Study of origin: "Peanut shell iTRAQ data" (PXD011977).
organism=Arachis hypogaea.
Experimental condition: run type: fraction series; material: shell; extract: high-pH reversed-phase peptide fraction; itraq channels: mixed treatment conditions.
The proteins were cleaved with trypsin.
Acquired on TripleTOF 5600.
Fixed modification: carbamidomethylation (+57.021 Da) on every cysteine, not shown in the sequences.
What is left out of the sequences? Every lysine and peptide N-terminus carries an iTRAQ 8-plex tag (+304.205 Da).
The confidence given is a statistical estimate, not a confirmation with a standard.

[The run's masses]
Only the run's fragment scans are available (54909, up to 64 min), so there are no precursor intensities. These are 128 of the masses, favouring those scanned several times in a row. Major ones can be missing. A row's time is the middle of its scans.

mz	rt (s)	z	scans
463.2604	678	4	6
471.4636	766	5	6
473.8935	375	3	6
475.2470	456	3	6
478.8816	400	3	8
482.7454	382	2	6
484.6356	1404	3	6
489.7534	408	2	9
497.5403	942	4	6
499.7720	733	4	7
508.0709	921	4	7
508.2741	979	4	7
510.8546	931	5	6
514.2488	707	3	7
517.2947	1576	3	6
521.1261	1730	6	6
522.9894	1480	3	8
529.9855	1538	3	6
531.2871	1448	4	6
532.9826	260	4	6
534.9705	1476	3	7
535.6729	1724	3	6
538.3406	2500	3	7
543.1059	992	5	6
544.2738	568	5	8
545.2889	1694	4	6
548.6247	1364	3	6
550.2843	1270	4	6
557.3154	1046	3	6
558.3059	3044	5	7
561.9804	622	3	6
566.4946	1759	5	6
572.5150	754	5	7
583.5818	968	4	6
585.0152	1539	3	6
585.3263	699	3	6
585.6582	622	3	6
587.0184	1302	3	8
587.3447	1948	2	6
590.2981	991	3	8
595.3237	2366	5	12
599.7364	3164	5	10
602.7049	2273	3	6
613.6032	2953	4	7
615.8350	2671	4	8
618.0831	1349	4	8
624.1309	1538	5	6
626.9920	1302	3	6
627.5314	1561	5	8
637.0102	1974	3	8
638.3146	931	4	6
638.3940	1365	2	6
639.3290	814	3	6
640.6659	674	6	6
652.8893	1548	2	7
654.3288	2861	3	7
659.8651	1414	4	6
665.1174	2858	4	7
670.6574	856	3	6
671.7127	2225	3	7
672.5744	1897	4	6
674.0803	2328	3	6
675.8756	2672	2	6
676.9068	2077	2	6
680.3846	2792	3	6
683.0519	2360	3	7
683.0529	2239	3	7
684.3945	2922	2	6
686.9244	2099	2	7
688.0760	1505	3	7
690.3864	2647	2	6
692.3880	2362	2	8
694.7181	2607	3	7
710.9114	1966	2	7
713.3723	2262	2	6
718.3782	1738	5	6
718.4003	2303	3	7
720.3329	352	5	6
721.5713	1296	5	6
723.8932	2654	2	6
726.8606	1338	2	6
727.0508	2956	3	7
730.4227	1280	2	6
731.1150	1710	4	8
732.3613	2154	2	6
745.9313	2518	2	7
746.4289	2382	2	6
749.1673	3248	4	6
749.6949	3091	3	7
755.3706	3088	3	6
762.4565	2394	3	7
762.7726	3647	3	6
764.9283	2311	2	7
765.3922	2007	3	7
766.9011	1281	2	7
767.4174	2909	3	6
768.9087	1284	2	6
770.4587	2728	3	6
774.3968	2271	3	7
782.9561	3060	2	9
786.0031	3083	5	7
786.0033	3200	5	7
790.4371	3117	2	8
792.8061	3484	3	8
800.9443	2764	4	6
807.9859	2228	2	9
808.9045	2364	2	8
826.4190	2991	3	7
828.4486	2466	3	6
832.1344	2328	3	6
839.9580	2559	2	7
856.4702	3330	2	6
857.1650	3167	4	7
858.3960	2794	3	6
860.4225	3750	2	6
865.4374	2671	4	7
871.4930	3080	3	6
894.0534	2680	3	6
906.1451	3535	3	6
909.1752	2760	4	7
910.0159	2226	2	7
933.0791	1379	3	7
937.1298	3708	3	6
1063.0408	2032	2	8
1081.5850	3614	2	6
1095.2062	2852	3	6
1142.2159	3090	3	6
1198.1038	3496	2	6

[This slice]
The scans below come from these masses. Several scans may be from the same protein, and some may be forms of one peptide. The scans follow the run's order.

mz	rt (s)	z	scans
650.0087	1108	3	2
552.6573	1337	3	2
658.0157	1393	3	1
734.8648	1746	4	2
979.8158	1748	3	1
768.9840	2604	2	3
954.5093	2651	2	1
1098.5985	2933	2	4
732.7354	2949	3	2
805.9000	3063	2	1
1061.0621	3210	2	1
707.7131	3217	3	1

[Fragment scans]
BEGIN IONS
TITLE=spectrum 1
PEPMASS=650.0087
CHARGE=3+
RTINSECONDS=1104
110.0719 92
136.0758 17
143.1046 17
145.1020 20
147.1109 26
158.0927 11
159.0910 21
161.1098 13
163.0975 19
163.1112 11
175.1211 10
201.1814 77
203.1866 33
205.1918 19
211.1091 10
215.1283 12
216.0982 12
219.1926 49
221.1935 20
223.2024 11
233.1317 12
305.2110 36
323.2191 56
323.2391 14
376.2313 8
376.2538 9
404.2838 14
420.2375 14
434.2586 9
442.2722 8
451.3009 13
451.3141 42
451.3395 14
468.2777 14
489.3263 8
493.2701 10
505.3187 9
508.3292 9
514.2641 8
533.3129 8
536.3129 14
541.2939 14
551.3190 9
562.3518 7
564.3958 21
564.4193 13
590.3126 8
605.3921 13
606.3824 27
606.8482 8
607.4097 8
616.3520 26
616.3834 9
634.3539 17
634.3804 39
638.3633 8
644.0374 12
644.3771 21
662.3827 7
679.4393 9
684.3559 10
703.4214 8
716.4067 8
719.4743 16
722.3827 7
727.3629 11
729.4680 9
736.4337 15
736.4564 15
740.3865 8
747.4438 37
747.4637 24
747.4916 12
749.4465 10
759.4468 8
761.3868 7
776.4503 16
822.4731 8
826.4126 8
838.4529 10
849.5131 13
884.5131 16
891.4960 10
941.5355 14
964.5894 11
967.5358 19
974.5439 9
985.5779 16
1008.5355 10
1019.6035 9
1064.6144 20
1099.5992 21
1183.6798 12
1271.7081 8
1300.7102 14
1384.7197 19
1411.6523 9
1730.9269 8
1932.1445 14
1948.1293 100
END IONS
Leading candidate: unidentified

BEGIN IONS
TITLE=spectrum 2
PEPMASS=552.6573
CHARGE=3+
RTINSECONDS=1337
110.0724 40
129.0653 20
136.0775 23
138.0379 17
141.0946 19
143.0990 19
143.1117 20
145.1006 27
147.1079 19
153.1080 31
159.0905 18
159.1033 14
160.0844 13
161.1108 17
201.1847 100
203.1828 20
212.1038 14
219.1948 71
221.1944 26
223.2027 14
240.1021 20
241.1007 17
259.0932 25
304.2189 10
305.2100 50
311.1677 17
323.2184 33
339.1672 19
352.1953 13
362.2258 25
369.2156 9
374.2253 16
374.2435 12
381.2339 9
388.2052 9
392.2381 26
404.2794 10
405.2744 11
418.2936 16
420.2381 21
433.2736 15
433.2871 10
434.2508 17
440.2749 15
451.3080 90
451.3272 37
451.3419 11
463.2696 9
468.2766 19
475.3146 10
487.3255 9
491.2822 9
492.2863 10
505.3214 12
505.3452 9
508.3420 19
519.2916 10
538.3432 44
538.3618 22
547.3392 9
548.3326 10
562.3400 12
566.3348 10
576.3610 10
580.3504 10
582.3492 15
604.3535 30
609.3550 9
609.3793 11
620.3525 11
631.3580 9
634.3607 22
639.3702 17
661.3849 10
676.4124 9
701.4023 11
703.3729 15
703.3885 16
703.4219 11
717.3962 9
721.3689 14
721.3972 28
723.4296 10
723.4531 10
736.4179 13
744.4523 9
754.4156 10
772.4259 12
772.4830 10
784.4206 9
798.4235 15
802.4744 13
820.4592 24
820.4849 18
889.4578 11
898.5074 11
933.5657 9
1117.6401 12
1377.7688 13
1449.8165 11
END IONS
Leading candidate: SLESVLNASK
Confidence: 0.90
Other contenders: none found
From: TOG domain-containing protein (Ahy_B02g059124, A0A445AG87)
Matched peaks: 451.3080: y1+ | 305.2100: whole tag | 538.3432: y2+ | 721.3972: b4+ | 392.2381: b1+ | 820.4592: b5+ | 634.3607: b3+ | 703.3885: b4-H2O+ | 505.3214: b2+ | 609.3793: y3+ | 723.4296: y4+

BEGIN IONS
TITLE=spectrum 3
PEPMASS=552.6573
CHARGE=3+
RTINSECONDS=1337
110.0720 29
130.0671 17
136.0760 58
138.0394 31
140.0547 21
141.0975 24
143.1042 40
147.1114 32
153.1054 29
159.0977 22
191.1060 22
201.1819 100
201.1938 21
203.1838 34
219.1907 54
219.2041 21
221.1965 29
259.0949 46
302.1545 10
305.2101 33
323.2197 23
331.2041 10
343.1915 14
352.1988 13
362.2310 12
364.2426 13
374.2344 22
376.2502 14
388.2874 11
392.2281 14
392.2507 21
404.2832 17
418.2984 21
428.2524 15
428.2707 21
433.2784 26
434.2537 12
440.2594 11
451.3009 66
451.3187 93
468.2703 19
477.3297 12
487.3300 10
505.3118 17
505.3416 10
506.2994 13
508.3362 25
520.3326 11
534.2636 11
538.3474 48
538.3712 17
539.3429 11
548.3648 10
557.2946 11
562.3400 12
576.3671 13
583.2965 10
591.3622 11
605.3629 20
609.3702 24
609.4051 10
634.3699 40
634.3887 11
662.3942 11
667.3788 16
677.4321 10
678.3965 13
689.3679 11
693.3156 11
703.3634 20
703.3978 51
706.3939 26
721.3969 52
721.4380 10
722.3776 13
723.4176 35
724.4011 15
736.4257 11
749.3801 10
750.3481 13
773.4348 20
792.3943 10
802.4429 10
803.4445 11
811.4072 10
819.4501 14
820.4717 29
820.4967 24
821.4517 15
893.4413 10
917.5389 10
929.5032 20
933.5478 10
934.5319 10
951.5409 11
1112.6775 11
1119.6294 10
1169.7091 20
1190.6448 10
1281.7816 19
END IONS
Same precursor as scan 2 and at about the same time. The peaks in common include that scan's b3+, b4+, b5+, y1+, y2+ and y4+.
Leading candidate: SLESVLNASK
Confidence: 0.99
Other contenders: none found
From: TOG domain-containing protein (Ahy_B02g059124, A0A445AG87)
Matched peaks: 451.3187: y1+ | 721.3969: b4+ | 703.3978: b4-H2O+ | 538.3474: y2+ | 634.3699: b3+ | 723.4176: y4+ | 305.2101: whole tag | 820.4717: b5+ | 706.3939: y4-NH3+ | 392.2507: b1+ | 364.2426: a1+ | 477.3297: a2+ | 520.3326: y2-H2O+ | 933.5478: b6+

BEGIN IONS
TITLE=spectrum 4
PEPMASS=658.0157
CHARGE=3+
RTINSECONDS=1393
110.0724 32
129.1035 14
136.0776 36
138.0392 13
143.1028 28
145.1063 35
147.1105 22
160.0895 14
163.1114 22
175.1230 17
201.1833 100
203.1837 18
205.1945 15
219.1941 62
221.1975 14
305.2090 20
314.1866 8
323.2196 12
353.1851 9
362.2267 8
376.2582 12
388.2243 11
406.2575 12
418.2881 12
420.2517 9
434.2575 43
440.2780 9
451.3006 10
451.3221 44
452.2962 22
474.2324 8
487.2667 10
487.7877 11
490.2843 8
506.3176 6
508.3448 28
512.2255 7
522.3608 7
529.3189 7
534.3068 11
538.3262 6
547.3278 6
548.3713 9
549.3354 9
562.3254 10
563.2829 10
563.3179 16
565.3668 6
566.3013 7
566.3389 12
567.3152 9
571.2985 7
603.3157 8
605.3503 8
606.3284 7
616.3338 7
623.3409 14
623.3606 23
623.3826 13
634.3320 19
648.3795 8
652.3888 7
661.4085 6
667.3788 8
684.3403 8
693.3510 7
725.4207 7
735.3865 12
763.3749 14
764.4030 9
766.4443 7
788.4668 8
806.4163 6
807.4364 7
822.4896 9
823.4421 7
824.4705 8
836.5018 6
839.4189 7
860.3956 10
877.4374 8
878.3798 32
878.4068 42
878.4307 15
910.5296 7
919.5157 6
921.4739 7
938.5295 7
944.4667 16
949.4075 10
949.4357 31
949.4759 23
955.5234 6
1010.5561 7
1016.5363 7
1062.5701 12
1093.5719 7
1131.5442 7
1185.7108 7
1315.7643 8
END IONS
Leading candidate: EEAEDAISSLDGK
Confidence: 0.90
Other contenders: none found
From: RRM domain-containing protein (Ahy_A09g045464, A0A445BMC1)
Matched peaks: 451.3221: y1+ | 434.2575: b1+ | 878.4068: b5+ | 949.4357: b6+ | 508.3448: y2+ | 623.3606: y3+ | 634.3320: b3+ | 763.3749: b4+ | 406.2575: a1+ | 735.3865: a4+ | 860.3956: b5-H2O+ | 605.3503: y3-H2O+ | 606.3284: a3+ | 616.3338: b3-H2O+ | 910.5296: y6+ | 1131.5442: b8-H2O+

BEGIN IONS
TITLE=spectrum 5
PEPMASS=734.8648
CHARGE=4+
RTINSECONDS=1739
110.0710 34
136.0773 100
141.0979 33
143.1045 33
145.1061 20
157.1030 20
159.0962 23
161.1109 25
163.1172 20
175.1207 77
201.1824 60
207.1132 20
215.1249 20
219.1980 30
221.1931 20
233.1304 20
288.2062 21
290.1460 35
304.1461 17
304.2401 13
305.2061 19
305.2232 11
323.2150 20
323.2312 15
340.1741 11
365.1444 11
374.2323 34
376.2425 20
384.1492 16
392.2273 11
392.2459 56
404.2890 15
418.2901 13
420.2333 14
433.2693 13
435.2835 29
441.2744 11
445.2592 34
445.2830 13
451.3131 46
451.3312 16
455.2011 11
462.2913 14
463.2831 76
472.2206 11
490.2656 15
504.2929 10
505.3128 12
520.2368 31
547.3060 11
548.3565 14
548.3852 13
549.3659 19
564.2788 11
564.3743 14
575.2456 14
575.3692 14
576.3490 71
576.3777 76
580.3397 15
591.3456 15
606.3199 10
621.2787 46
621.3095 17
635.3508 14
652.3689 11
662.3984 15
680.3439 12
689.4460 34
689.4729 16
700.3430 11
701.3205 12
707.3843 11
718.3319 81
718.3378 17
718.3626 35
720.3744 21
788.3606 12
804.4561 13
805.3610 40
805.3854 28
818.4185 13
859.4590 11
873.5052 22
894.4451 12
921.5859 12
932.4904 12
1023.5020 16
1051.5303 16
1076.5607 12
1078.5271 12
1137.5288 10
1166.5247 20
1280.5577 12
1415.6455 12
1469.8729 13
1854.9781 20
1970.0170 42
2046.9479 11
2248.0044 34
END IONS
Leading candidate: SALLN(+0.98)SFISRPYAENYSPTTEDR
Confidence: 0.55
Other contenders: SALLNSFISR(+0.98)PYAENYSPTTEDR (prob. 0.15); SALLNSFISRPYAENYSPTTEDR with an M+1 precursor (prob. 0.10); SALLNSFISRPYAEN(+0.98)YSPTTEDR (prob. 0.05)
From: Mitochondrial Rho GTPase (DS421_19g652850, A0A6B9V6X6)
Matched peaks, assuming the first: 136.0773: imm. Y | 175.1207: y1+ | 463.2831: b2+ | 392.2459: b1+ | 621.2787: y5+ | 805.3610: y7+ | 290.1460: y2+ | 2248.0044: y19+ | 689.4460: b4+ | 520.2368: y4+ | 435.2835: a2+ | 873.5052: b6-H2O+ | 1854.9781: b14+ | 718.3378: y6+ | 1023.5020: y17++ | 575.2456: int PYAEN | 701.3205: y6-NH3+ | 365.1444: int NYS | 504.2929: int FISR

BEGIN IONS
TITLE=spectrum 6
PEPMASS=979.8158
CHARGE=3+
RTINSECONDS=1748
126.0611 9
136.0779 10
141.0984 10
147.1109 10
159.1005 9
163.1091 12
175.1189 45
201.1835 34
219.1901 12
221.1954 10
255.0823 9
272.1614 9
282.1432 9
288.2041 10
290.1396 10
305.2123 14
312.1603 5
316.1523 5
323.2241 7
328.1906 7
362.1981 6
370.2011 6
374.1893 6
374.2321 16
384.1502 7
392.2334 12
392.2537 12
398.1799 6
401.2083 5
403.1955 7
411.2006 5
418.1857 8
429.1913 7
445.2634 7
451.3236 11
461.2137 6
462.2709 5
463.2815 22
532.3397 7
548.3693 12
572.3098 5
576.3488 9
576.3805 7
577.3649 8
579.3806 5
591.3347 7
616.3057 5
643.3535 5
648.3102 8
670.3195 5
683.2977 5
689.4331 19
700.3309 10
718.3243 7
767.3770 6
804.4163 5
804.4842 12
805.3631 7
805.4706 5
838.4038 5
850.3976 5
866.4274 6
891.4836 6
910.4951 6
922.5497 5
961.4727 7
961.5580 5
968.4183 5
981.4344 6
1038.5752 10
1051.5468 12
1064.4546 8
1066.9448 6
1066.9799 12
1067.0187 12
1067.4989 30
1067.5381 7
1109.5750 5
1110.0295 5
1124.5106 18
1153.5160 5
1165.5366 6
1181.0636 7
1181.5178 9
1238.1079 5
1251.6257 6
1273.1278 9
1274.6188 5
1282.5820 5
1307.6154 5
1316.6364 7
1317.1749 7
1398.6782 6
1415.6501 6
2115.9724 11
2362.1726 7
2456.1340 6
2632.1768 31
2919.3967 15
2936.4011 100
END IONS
Leading candidate: SALLN(+0.98)SFISRPYAENYSPTTEDR with an M+1 precursor
Confidence: 0.65
Other contenders: none found
From: Mitochondrial Rho GTPase (DS421_19g652850, A0A6B9V6X6), if the peptide is right
Matched peaks: 175.1189: y1+ | 463.2815: b2+ | 1124.5106: y19++ | 305.2123: whole tag | 1066.9799: y18++ | 548.3693: a3+ | 804.4842: b5+ | 2115.9724: y18-NH3+ | 700.3309: y6-H2O+ | 136.0779: imm. Y | 1038.5752: b7+ | 1273.1278: y22++ | 1064.4546: y9-H2O+ | 718.3243: y6+ | 445.2634: b2-H2O+ | 1181.0636: y20++ | 805.3631: y7+ | 403.1955: y7++ | 2456.1340: y21-H2O+ | 968.4183: y8+ | 316.1523: int LN(+0.98)S

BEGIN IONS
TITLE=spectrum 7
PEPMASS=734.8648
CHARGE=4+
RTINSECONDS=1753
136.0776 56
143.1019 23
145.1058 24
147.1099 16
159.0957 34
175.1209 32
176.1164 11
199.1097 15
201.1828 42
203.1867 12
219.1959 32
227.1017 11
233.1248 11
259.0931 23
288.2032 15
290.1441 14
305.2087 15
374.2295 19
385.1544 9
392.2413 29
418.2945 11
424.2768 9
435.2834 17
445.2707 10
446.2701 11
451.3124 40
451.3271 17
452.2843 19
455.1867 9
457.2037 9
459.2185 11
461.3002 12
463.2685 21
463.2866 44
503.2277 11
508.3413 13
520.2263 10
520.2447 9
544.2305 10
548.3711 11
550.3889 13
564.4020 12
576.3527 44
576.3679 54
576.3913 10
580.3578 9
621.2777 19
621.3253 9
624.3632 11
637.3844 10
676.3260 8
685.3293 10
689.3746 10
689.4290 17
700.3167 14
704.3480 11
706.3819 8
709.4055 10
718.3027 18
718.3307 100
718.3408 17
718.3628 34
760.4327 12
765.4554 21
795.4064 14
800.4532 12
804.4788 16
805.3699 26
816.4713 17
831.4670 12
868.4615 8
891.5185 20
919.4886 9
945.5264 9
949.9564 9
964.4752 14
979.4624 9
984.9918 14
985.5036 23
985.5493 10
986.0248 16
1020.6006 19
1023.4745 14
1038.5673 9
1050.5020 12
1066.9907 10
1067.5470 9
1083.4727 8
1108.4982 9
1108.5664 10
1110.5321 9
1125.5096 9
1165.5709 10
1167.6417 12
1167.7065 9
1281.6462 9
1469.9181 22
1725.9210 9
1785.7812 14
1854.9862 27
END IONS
Leading candidate: SALLN(+0.98)SFISRPYAENYSPTTEDR
Confidence: 0.98
Other contenders: none found
From: Mitochondrial Rho GTPase (DS421_19g652850, A0A6B9V6X6)
Matched peaks: 136.0776: imm. Y | 576.3679: b3+ | 463.2866: b2+ | 175.1209: y1+ | 392.2413: b1+ | 1854.9862: b14+ | 805.3699: y7+ | 891.5185: b6+ | 621.2777: y5+ | 718.3408: y6+ | 435.2834: a2+ | 804.4788: b5+ | 1023.4745: y17++ | 290.1441: y2+ | 700.3167: y6-H2O+ | 1785.7812: y15+ | 548.3711: a3+ | 1066.9907: y18++ | 445.2707: b2-H2O+ | 689.3746: b10-NH3++ | 949.9564: y16++ | 1038.5673: b7+ | 919.4886: b14-NH3++ | 520.2447: y4+ | 1725.9210: b13+

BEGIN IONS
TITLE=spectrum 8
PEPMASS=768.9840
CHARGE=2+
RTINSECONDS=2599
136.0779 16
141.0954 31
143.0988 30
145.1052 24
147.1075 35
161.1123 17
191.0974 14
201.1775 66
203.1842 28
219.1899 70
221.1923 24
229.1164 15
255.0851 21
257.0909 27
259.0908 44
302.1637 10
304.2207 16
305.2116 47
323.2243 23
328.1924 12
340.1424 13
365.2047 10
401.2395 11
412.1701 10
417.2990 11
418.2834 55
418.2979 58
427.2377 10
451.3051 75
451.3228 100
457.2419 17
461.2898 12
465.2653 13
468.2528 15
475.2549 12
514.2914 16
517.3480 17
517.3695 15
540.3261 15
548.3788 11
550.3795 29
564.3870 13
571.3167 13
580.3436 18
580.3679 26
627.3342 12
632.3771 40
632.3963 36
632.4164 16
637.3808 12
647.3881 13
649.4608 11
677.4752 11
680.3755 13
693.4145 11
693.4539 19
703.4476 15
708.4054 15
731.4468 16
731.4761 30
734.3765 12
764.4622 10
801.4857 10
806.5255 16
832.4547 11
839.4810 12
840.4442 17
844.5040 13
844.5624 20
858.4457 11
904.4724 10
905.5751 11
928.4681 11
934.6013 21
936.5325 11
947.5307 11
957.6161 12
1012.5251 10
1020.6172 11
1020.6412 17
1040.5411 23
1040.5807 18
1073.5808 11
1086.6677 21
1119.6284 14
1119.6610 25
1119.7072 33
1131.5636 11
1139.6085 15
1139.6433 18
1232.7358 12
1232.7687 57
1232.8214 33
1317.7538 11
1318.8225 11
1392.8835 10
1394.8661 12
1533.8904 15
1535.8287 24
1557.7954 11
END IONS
Leading candidate: IVDVLLEK
Confidence: 0.80
Other contenders: LVDVLLEK (prob. 0.20)
These differ only by I and L, which have the same mass.
From: AAA+ ATPase domain-containing protein (Ahy_A04g020591, A0A445DI38)
Matched peaks, assuming the first: 451.3228: y1+ | 418.2979: b1+ | 305.2116: whole tag | 632.3963: b3+ | 1119.7072: y7+ | 580.3679: y2+ | 1086.6677: b7+ | 693.4539: y3+ | 731.4468: b4+ | 806.5255: y4+ | 517.3695: b2+ | 957.6161: b6+ | 1020.6172: y6+

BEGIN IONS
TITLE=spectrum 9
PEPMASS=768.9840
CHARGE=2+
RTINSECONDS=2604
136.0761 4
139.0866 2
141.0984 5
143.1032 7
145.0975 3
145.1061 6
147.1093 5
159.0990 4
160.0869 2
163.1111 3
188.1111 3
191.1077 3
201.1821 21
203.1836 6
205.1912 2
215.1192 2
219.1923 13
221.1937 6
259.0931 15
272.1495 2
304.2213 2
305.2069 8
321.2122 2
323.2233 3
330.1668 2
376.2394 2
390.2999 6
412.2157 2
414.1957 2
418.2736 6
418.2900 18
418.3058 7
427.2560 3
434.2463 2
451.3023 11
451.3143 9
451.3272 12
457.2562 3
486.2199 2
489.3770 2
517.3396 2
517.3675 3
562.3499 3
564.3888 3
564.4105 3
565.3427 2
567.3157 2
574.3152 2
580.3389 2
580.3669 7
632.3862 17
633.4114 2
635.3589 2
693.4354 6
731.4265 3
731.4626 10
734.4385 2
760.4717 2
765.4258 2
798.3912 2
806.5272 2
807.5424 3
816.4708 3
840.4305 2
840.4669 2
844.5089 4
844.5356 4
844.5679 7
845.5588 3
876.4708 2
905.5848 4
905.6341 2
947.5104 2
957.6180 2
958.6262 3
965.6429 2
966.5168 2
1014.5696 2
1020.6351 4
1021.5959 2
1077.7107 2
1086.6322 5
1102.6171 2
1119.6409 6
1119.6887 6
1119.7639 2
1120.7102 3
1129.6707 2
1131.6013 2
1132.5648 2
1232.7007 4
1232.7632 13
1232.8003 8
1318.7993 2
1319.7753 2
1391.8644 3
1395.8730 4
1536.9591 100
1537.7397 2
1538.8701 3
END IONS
Leading candidate: IVDVLLEK
Confidence: 0.80
Other contenders: LVDVLLEK (prob. 0.20)
These differ only by I and L, which have the same mass.
From: AAA+ ATPase domain-containing protein (Ahy_A04g020591, A0A445DI38)
Matched peaks, assuming the first: 1536.9591: parent+ | 418.2900: b1+ | 632.3862: b3+ | 731.4626: b4+ | 451.3143: y1+ | 580.3669: y2+ | 693.4354: y3+ | 1119.6887: y7+ | 390.2999: a1+ | 905.5848: y5+ | 844.5356: b5+ | 1020.6351: y6+ | 517.3675: b2+ | 562.3499: y2-H2O+ | 806.5272: y4+ | 489.3770: a2+ | 760.4717: parent-NH3++ | 957.6180: b6+

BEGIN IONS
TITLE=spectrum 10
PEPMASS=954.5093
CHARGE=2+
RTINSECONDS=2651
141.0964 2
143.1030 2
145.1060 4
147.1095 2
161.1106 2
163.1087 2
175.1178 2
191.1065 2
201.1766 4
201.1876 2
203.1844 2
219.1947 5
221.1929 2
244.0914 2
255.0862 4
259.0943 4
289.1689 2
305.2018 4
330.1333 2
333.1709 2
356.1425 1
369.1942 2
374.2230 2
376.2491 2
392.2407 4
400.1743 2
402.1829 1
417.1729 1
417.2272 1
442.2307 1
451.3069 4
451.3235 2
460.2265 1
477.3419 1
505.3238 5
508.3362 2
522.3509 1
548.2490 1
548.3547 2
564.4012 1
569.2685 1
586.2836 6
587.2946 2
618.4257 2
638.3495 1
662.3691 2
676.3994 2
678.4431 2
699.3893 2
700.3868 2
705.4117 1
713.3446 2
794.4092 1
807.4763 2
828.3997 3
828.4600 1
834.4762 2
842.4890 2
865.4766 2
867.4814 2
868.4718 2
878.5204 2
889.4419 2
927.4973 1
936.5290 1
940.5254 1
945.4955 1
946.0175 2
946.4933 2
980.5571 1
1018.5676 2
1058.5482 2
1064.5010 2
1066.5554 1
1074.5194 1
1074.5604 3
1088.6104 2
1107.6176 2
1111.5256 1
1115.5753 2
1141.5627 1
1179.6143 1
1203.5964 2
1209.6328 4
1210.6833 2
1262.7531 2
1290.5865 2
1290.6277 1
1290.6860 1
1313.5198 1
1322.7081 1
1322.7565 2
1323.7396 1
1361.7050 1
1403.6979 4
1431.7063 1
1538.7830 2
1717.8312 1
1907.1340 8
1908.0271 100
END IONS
Leading candidate: SLLSEFVEIPAENR
Confidence: 0.90
Other contenders: none found
From: AAA+ ATPase domain-containing protein (Ahy_A04g020591, A0A445DI38)
Matched peaks: 1908.0271: parent+ | 586.2836: y5+ | 505.3238: b2+ | 392.2407: b1+ | 1403.6979: y12+ | 1074.5604: y9+ | 175.1178: y1+ | 834.4762: b5+ | 699.3893: y6+ | 946.0175: parent-NH3++ | 1203.5964: y10+ | 1322.7565: b9+ | 477.3419: a2+ | 569.2685: y5-NH3+ | 927.4973: y8+ | 945.4955: parent-H2O++ | 1290.6277: y11+

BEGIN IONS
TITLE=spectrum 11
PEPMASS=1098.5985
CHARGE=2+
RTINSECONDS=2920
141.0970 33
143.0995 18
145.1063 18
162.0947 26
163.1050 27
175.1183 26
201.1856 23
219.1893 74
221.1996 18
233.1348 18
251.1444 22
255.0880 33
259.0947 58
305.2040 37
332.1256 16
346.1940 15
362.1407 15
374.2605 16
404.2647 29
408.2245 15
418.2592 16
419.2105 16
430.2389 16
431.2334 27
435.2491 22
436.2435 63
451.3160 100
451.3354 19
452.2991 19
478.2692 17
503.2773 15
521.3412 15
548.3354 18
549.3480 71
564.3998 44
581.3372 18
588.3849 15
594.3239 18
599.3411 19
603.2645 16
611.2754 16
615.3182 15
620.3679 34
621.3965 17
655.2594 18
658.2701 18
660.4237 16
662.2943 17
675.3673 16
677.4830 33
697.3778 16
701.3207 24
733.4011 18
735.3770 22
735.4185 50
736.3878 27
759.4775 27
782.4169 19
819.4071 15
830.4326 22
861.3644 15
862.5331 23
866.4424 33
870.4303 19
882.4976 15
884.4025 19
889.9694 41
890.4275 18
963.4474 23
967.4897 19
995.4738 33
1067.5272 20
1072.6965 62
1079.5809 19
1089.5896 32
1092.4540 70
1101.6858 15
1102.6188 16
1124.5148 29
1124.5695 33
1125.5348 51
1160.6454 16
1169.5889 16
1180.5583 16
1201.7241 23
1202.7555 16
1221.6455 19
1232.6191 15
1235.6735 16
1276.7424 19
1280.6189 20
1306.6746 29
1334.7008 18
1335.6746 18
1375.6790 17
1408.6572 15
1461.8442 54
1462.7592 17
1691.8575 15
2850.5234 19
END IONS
Leading candidate: MLADMEEPIGQILK
Confidence: 0.99
Other contenders: none found
From: Uncharacterized protein (Ahy_B02g060824, A0A445AJK4)
Matched peaks: 451.3160: y1+ | 549.3480: b2+ | 1072.6965: y7+ | 1461.8442: y10+ | 564.3998: y2+ | 620.3679: b3+ | 866.4424: b5+ | 995.4738: b6+ | 677.4830: y3+ | 1089.5896: parent-H2O++ | 1124.5148: b7+ | 1201.7241: y8+ | 967.4897: a6+ | 521.3412: a2+

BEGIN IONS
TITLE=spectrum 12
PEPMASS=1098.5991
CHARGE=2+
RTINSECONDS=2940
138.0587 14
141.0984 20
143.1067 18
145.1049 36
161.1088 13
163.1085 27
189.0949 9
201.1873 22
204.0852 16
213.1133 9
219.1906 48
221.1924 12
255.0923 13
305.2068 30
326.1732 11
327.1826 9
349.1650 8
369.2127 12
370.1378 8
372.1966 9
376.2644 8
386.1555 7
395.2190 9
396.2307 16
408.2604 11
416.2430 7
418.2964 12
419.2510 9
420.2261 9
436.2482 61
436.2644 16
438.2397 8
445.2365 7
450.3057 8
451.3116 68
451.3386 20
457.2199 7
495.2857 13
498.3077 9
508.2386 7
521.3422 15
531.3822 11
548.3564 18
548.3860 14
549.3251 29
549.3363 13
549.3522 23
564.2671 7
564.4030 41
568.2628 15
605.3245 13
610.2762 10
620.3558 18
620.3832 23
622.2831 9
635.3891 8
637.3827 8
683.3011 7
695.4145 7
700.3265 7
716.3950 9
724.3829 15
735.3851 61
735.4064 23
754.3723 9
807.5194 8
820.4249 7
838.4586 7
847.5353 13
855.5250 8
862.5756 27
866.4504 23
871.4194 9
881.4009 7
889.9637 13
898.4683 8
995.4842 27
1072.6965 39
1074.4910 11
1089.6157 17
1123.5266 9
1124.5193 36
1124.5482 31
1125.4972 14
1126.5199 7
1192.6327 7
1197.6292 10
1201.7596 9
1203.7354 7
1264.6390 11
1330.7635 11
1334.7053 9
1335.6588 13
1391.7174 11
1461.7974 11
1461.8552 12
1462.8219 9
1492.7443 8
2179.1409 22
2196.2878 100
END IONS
The same precursor as scan 11 and at about the same time. Shared peaks include scan 11's b3+, b5+, b6+, b7+, y1+, y2+, y7+ and y10+.
Leading candidate: MLADMEEPIGQILK
Confidence: 0.99
Other contenders: none found
From: Uncharacterized protein (Ahy_B02g060824, A0A445AJK4)
Matched peaks: 451.3116: y1+ | 436.2482: b1+ | 564.4030: y2+ | 1072.6965: y7+ | 1124.5193: b7+ | 995.4842: b6+ | 862.5756: y5+ | 735.4064: b4+ | 866.4504: b5+ | 620.3832: b3+ | 1089.6157: parent-H2O++ | 521.3422: a2+ | 549.3363: b2+ | 1461.8552: y10+ | 408.2604: a1+ | 1330.7635: y9+ | 1201.7596: y8+

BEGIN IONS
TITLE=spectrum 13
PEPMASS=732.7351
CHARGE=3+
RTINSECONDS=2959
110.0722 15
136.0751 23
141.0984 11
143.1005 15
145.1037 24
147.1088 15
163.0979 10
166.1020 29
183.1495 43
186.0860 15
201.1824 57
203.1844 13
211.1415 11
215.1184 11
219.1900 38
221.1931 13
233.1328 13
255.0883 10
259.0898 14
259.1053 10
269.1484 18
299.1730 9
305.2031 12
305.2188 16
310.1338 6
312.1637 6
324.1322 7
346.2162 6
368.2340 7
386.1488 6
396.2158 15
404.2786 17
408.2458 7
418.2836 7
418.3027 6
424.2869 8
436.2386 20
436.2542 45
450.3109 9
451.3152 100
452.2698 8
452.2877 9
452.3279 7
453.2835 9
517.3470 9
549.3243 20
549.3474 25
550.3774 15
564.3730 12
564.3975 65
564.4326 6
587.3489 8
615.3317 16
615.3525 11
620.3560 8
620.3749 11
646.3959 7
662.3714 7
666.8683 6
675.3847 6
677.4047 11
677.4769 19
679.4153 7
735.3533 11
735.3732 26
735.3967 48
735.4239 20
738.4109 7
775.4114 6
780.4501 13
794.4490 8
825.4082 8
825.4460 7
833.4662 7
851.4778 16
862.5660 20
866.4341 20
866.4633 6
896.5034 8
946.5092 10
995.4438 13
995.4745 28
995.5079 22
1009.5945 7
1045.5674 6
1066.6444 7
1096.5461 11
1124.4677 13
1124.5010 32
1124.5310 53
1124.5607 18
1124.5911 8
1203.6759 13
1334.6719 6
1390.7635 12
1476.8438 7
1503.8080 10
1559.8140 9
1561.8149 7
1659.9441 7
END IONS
Same neutral mass as scan 12, in a different charge state and at about the same time. Recurring here: that scan's b3+, b4+, b5+, b6+, b7+, y1+, y2+ and y5+.
Leading candidate: MLADMEEPIGQILK
Confidence: 0.99
Other contenders: none found
From: Uncharacterized protein (Ahy_B02g060824, A0A445AJK4)
Matched peaks: 451.3152: y1+ | 564.3975: y2+ | 1124.5310: b7+ | 735.3967: b4+ | 436.2542: b1+ | 995.4745: b6+ | 549.3474: b2+ | 862.5660: y5+ | 866.4341: b5+ | 677.4769: y3+ | 620.3749: b3+ | 299.1730: int IGQ | 1559.8140: y11-NH3+ | 1334.6719: b9+
Likely interfering peptide: FYPLALGHEGIGVVESVGDEVK/4 at m/z 731.65, with 794.4490: y4+ | 851.4778: y5+ | 1009.5945: b6+ | 1203.6759: b8+

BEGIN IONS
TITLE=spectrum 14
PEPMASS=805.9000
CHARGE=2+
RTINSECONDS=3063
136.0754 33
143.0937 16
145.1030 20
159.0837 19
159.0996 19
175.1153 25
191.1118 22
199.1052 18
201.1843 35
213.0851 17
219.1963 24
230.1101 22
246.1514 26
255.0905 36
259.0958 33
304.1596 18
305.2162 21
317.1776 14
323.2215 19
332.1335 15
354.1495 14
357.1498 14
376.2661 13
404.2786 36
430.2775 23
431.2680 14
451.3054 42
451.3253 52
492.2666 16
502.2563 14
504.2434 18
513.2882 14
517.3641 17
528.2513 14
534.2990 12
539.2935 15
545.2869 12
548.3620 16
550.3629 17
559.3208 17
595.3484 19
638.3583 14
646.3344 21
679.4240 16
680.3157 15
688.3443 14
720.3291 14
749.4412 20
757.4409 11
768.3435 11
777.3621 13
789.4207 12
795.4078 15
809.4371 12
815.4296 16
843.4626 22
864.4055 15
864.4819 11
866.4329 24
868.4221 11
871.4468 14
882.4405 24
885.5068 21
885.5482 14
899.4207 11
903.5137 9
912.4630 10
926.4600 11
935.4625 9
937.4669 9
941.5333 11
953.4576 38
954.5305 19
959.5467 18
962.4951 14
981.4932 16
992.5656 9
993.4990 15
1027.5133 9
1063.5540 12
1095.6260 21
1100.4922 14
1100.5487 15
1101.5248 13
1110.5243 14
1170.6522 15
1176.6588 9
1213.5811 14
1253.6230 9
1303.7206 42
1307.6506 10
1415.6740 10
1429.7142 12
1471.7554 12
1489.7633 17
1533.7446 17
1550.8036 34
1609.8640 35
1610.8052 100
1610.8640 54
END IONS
Leading candidate: unknown

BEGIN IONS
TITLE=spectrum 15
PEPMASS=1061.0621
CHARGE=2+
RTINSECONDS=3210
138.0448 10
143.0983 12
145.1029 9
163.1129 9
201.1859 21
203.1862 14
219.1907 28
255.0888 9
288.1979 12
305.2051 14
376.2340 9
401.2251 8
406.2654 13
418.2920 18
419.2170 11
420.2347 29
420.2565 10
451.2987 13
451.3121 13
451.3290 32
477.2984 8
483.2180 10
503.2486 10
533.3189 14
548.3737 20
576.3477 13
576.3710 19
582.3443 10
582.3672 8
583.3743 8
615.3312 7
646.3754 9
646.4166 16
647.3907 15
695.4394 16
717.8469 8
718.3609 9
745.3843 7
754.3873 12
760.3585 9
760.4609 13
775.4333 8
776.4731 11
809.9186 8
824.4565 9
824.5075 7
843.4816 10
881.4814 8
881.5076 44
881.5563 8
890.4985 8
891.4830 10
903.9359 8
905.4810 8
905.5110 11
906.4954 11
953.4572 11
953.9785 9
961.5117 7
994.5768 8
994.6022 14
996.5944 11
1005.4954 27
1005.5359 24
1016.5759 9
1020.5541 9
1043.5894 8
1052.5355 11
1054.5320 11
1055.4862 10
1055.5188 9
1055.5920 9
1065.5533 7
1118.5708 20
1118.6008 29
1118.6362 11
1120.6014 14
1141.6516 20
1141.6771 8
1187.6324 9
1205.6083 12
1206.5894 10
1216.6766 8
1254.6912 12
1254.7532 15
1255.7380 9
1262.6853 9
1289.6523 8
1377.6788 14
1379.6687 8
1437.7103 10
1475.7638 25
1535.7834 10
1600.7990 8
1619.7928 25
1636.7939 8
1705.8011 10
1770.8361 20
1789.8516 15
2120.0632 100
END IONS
Leading candidate: DLINNGGLDELVFELR
Confidence: 0.90
Other contenders: none found
From: Uncharacterized protein (Ahy_B02g060824, A0A445AJK4)
Matched peaks: 420.2347: b1+ | 1475.7638: y13+ | 646.4166: b3+ | 533.3189: b2+ | 760.4609: b4+ | 288.1979: y2+ | 905.5110: y7+ | 776.4731: y6+ | 1020.5541: y8+ | 1216.6766: b9+ | 615.3312: y11-H2O++

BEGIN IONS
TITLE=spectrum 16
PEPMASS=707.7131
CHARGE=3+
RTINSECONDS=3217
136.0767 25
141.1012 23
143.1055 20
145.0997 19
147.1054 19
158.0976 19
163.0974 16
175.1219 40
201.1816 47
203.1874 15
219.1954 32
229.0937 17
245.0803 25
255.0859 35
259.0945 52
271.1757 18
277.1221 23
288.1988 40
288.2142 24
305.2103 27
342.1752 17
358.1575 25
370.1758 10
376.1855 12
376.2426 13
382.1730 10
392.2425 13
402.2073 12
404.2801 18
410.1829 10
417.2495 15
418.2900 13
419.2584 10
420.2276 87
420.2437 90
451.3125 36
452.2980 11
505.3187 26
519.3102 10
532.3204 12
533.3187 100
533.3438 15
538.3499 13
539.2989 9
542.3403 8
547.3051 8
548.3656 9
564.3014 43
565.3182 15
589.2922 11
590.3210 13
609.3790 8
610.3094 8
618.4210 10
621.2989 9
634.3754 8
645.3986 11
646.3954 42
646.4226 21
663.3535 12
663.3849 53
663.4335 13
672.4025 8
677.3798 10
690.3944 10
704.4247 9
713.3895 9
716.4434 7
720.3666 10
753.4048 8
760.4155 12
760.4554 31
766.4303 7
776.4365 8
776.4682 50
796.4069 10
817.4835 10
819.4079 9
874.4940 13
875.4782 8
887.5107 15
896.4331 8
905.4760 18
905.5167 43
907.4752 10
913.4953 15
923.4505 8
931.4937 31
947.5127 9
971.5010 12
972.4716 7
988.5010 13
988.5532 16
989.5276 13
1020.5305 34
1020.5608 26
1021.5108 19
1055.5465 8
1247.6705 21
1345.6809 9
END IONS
Same neutral mass as scan 15, in a different charge state and at about the same time. Recurring here: scan 15's b1+, b2+, b4+, y2+, y6+ and y7+.
Leading candidate: DLINNGGLDELVFELR
Confidence: 0.99
Other contenders: none found
From: Uncharacterized protein (Ahy_B02g060824, A0A445AJK4)
Matched peaks: 533.3187: b2+ | 420.2437: b1+ | 663.3849: y5+ | 776.4682: y6+ | 905.5167: y7+ | 646.3954: b3+ | 288.1988: y2+ | 175.1219: y1+ | 1020.5305: y8+ | 760.4554: b4+ | 505.3187: a2+ | 1247.6705: y11+ | 271.1757: y2-NH3+ | 229.0937: int NGG | 988.5532: b7+ | 887.5107: y7-H2O+ | 913.4953: b6-H2O+ | 417.2495: y3+ | 392.2425: a1+ | 874.4940: b5+ | 376.1855: int VFE | 971.5010: b7-NH3+ | 618.4210: a3+ | 1345.6809: b10+

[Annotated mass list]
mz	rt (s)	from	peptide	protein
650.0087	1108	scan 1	unassigned	-
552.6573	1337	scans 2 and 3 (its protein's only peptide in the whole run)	SLESVLNASK	TOG domain-containing protein (A0A445AG87) (rests on one peptide)
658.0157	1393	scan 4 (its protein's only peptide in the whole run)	EEAEDAISSLDGK	RRM domain-containing protein (A0A445BMC1) (rests on one peptide)
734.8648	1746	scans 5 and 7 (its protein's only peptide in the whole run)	SALLN(+0.98)SFISRPYAENYSPTTEDR	Mitochondrial Rho GTPase (A0A6B9V6X6) (rests on one peptide)
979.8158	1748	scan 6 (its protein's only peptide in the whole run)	SALLN(+0.98)SFISRPYAENYSPTTEDR with an M+1 precursor (uncertain)	Mitochondrial Rho GTPase (A0A6B9V6X6), if the peptide is right (rests on one peptide)
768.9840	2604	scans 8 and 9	IVDVLLEK (I or L uncertain)	AAA+ ATPase domain-containing protein (A0A445DI38)
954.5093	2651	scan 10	SLLSEFVEIPAENR	AAA+ ATPase domain-containing protein (A0A445DI38)
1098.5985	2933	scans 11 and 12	MLADMEEPIGQILK	Uncharacterized protein (A0A445AJK4)
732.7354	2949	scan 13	MLADMEEPIGQILK	Uncharacterized protein (A0A445AJK4)
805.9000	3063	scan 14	unassigned	-
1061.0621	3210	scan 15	DLINNGGLDELVFELR	Uncharacterized protein (A0A445AJK4)
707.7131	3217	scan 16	DLINNGGLDELVFELR	Uncharacterized protein (A0A445AJK4)

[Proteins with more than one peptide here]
- Scans 8, 9 and 10: 2 peptides of AAA+ ATPase domain-containing protein (Ahy_A04g020591, A0A445DI38). These scans cover residues 651-658 and 668-681 of its 692 residues.
- Scans 11, 12, 13, 15 and 16: 2 peptides of Uncharacterized protein (Ahy_B02g060824, A0A445AJK4). These scans cover residues 44-57 and 223-238 of its 386 residues.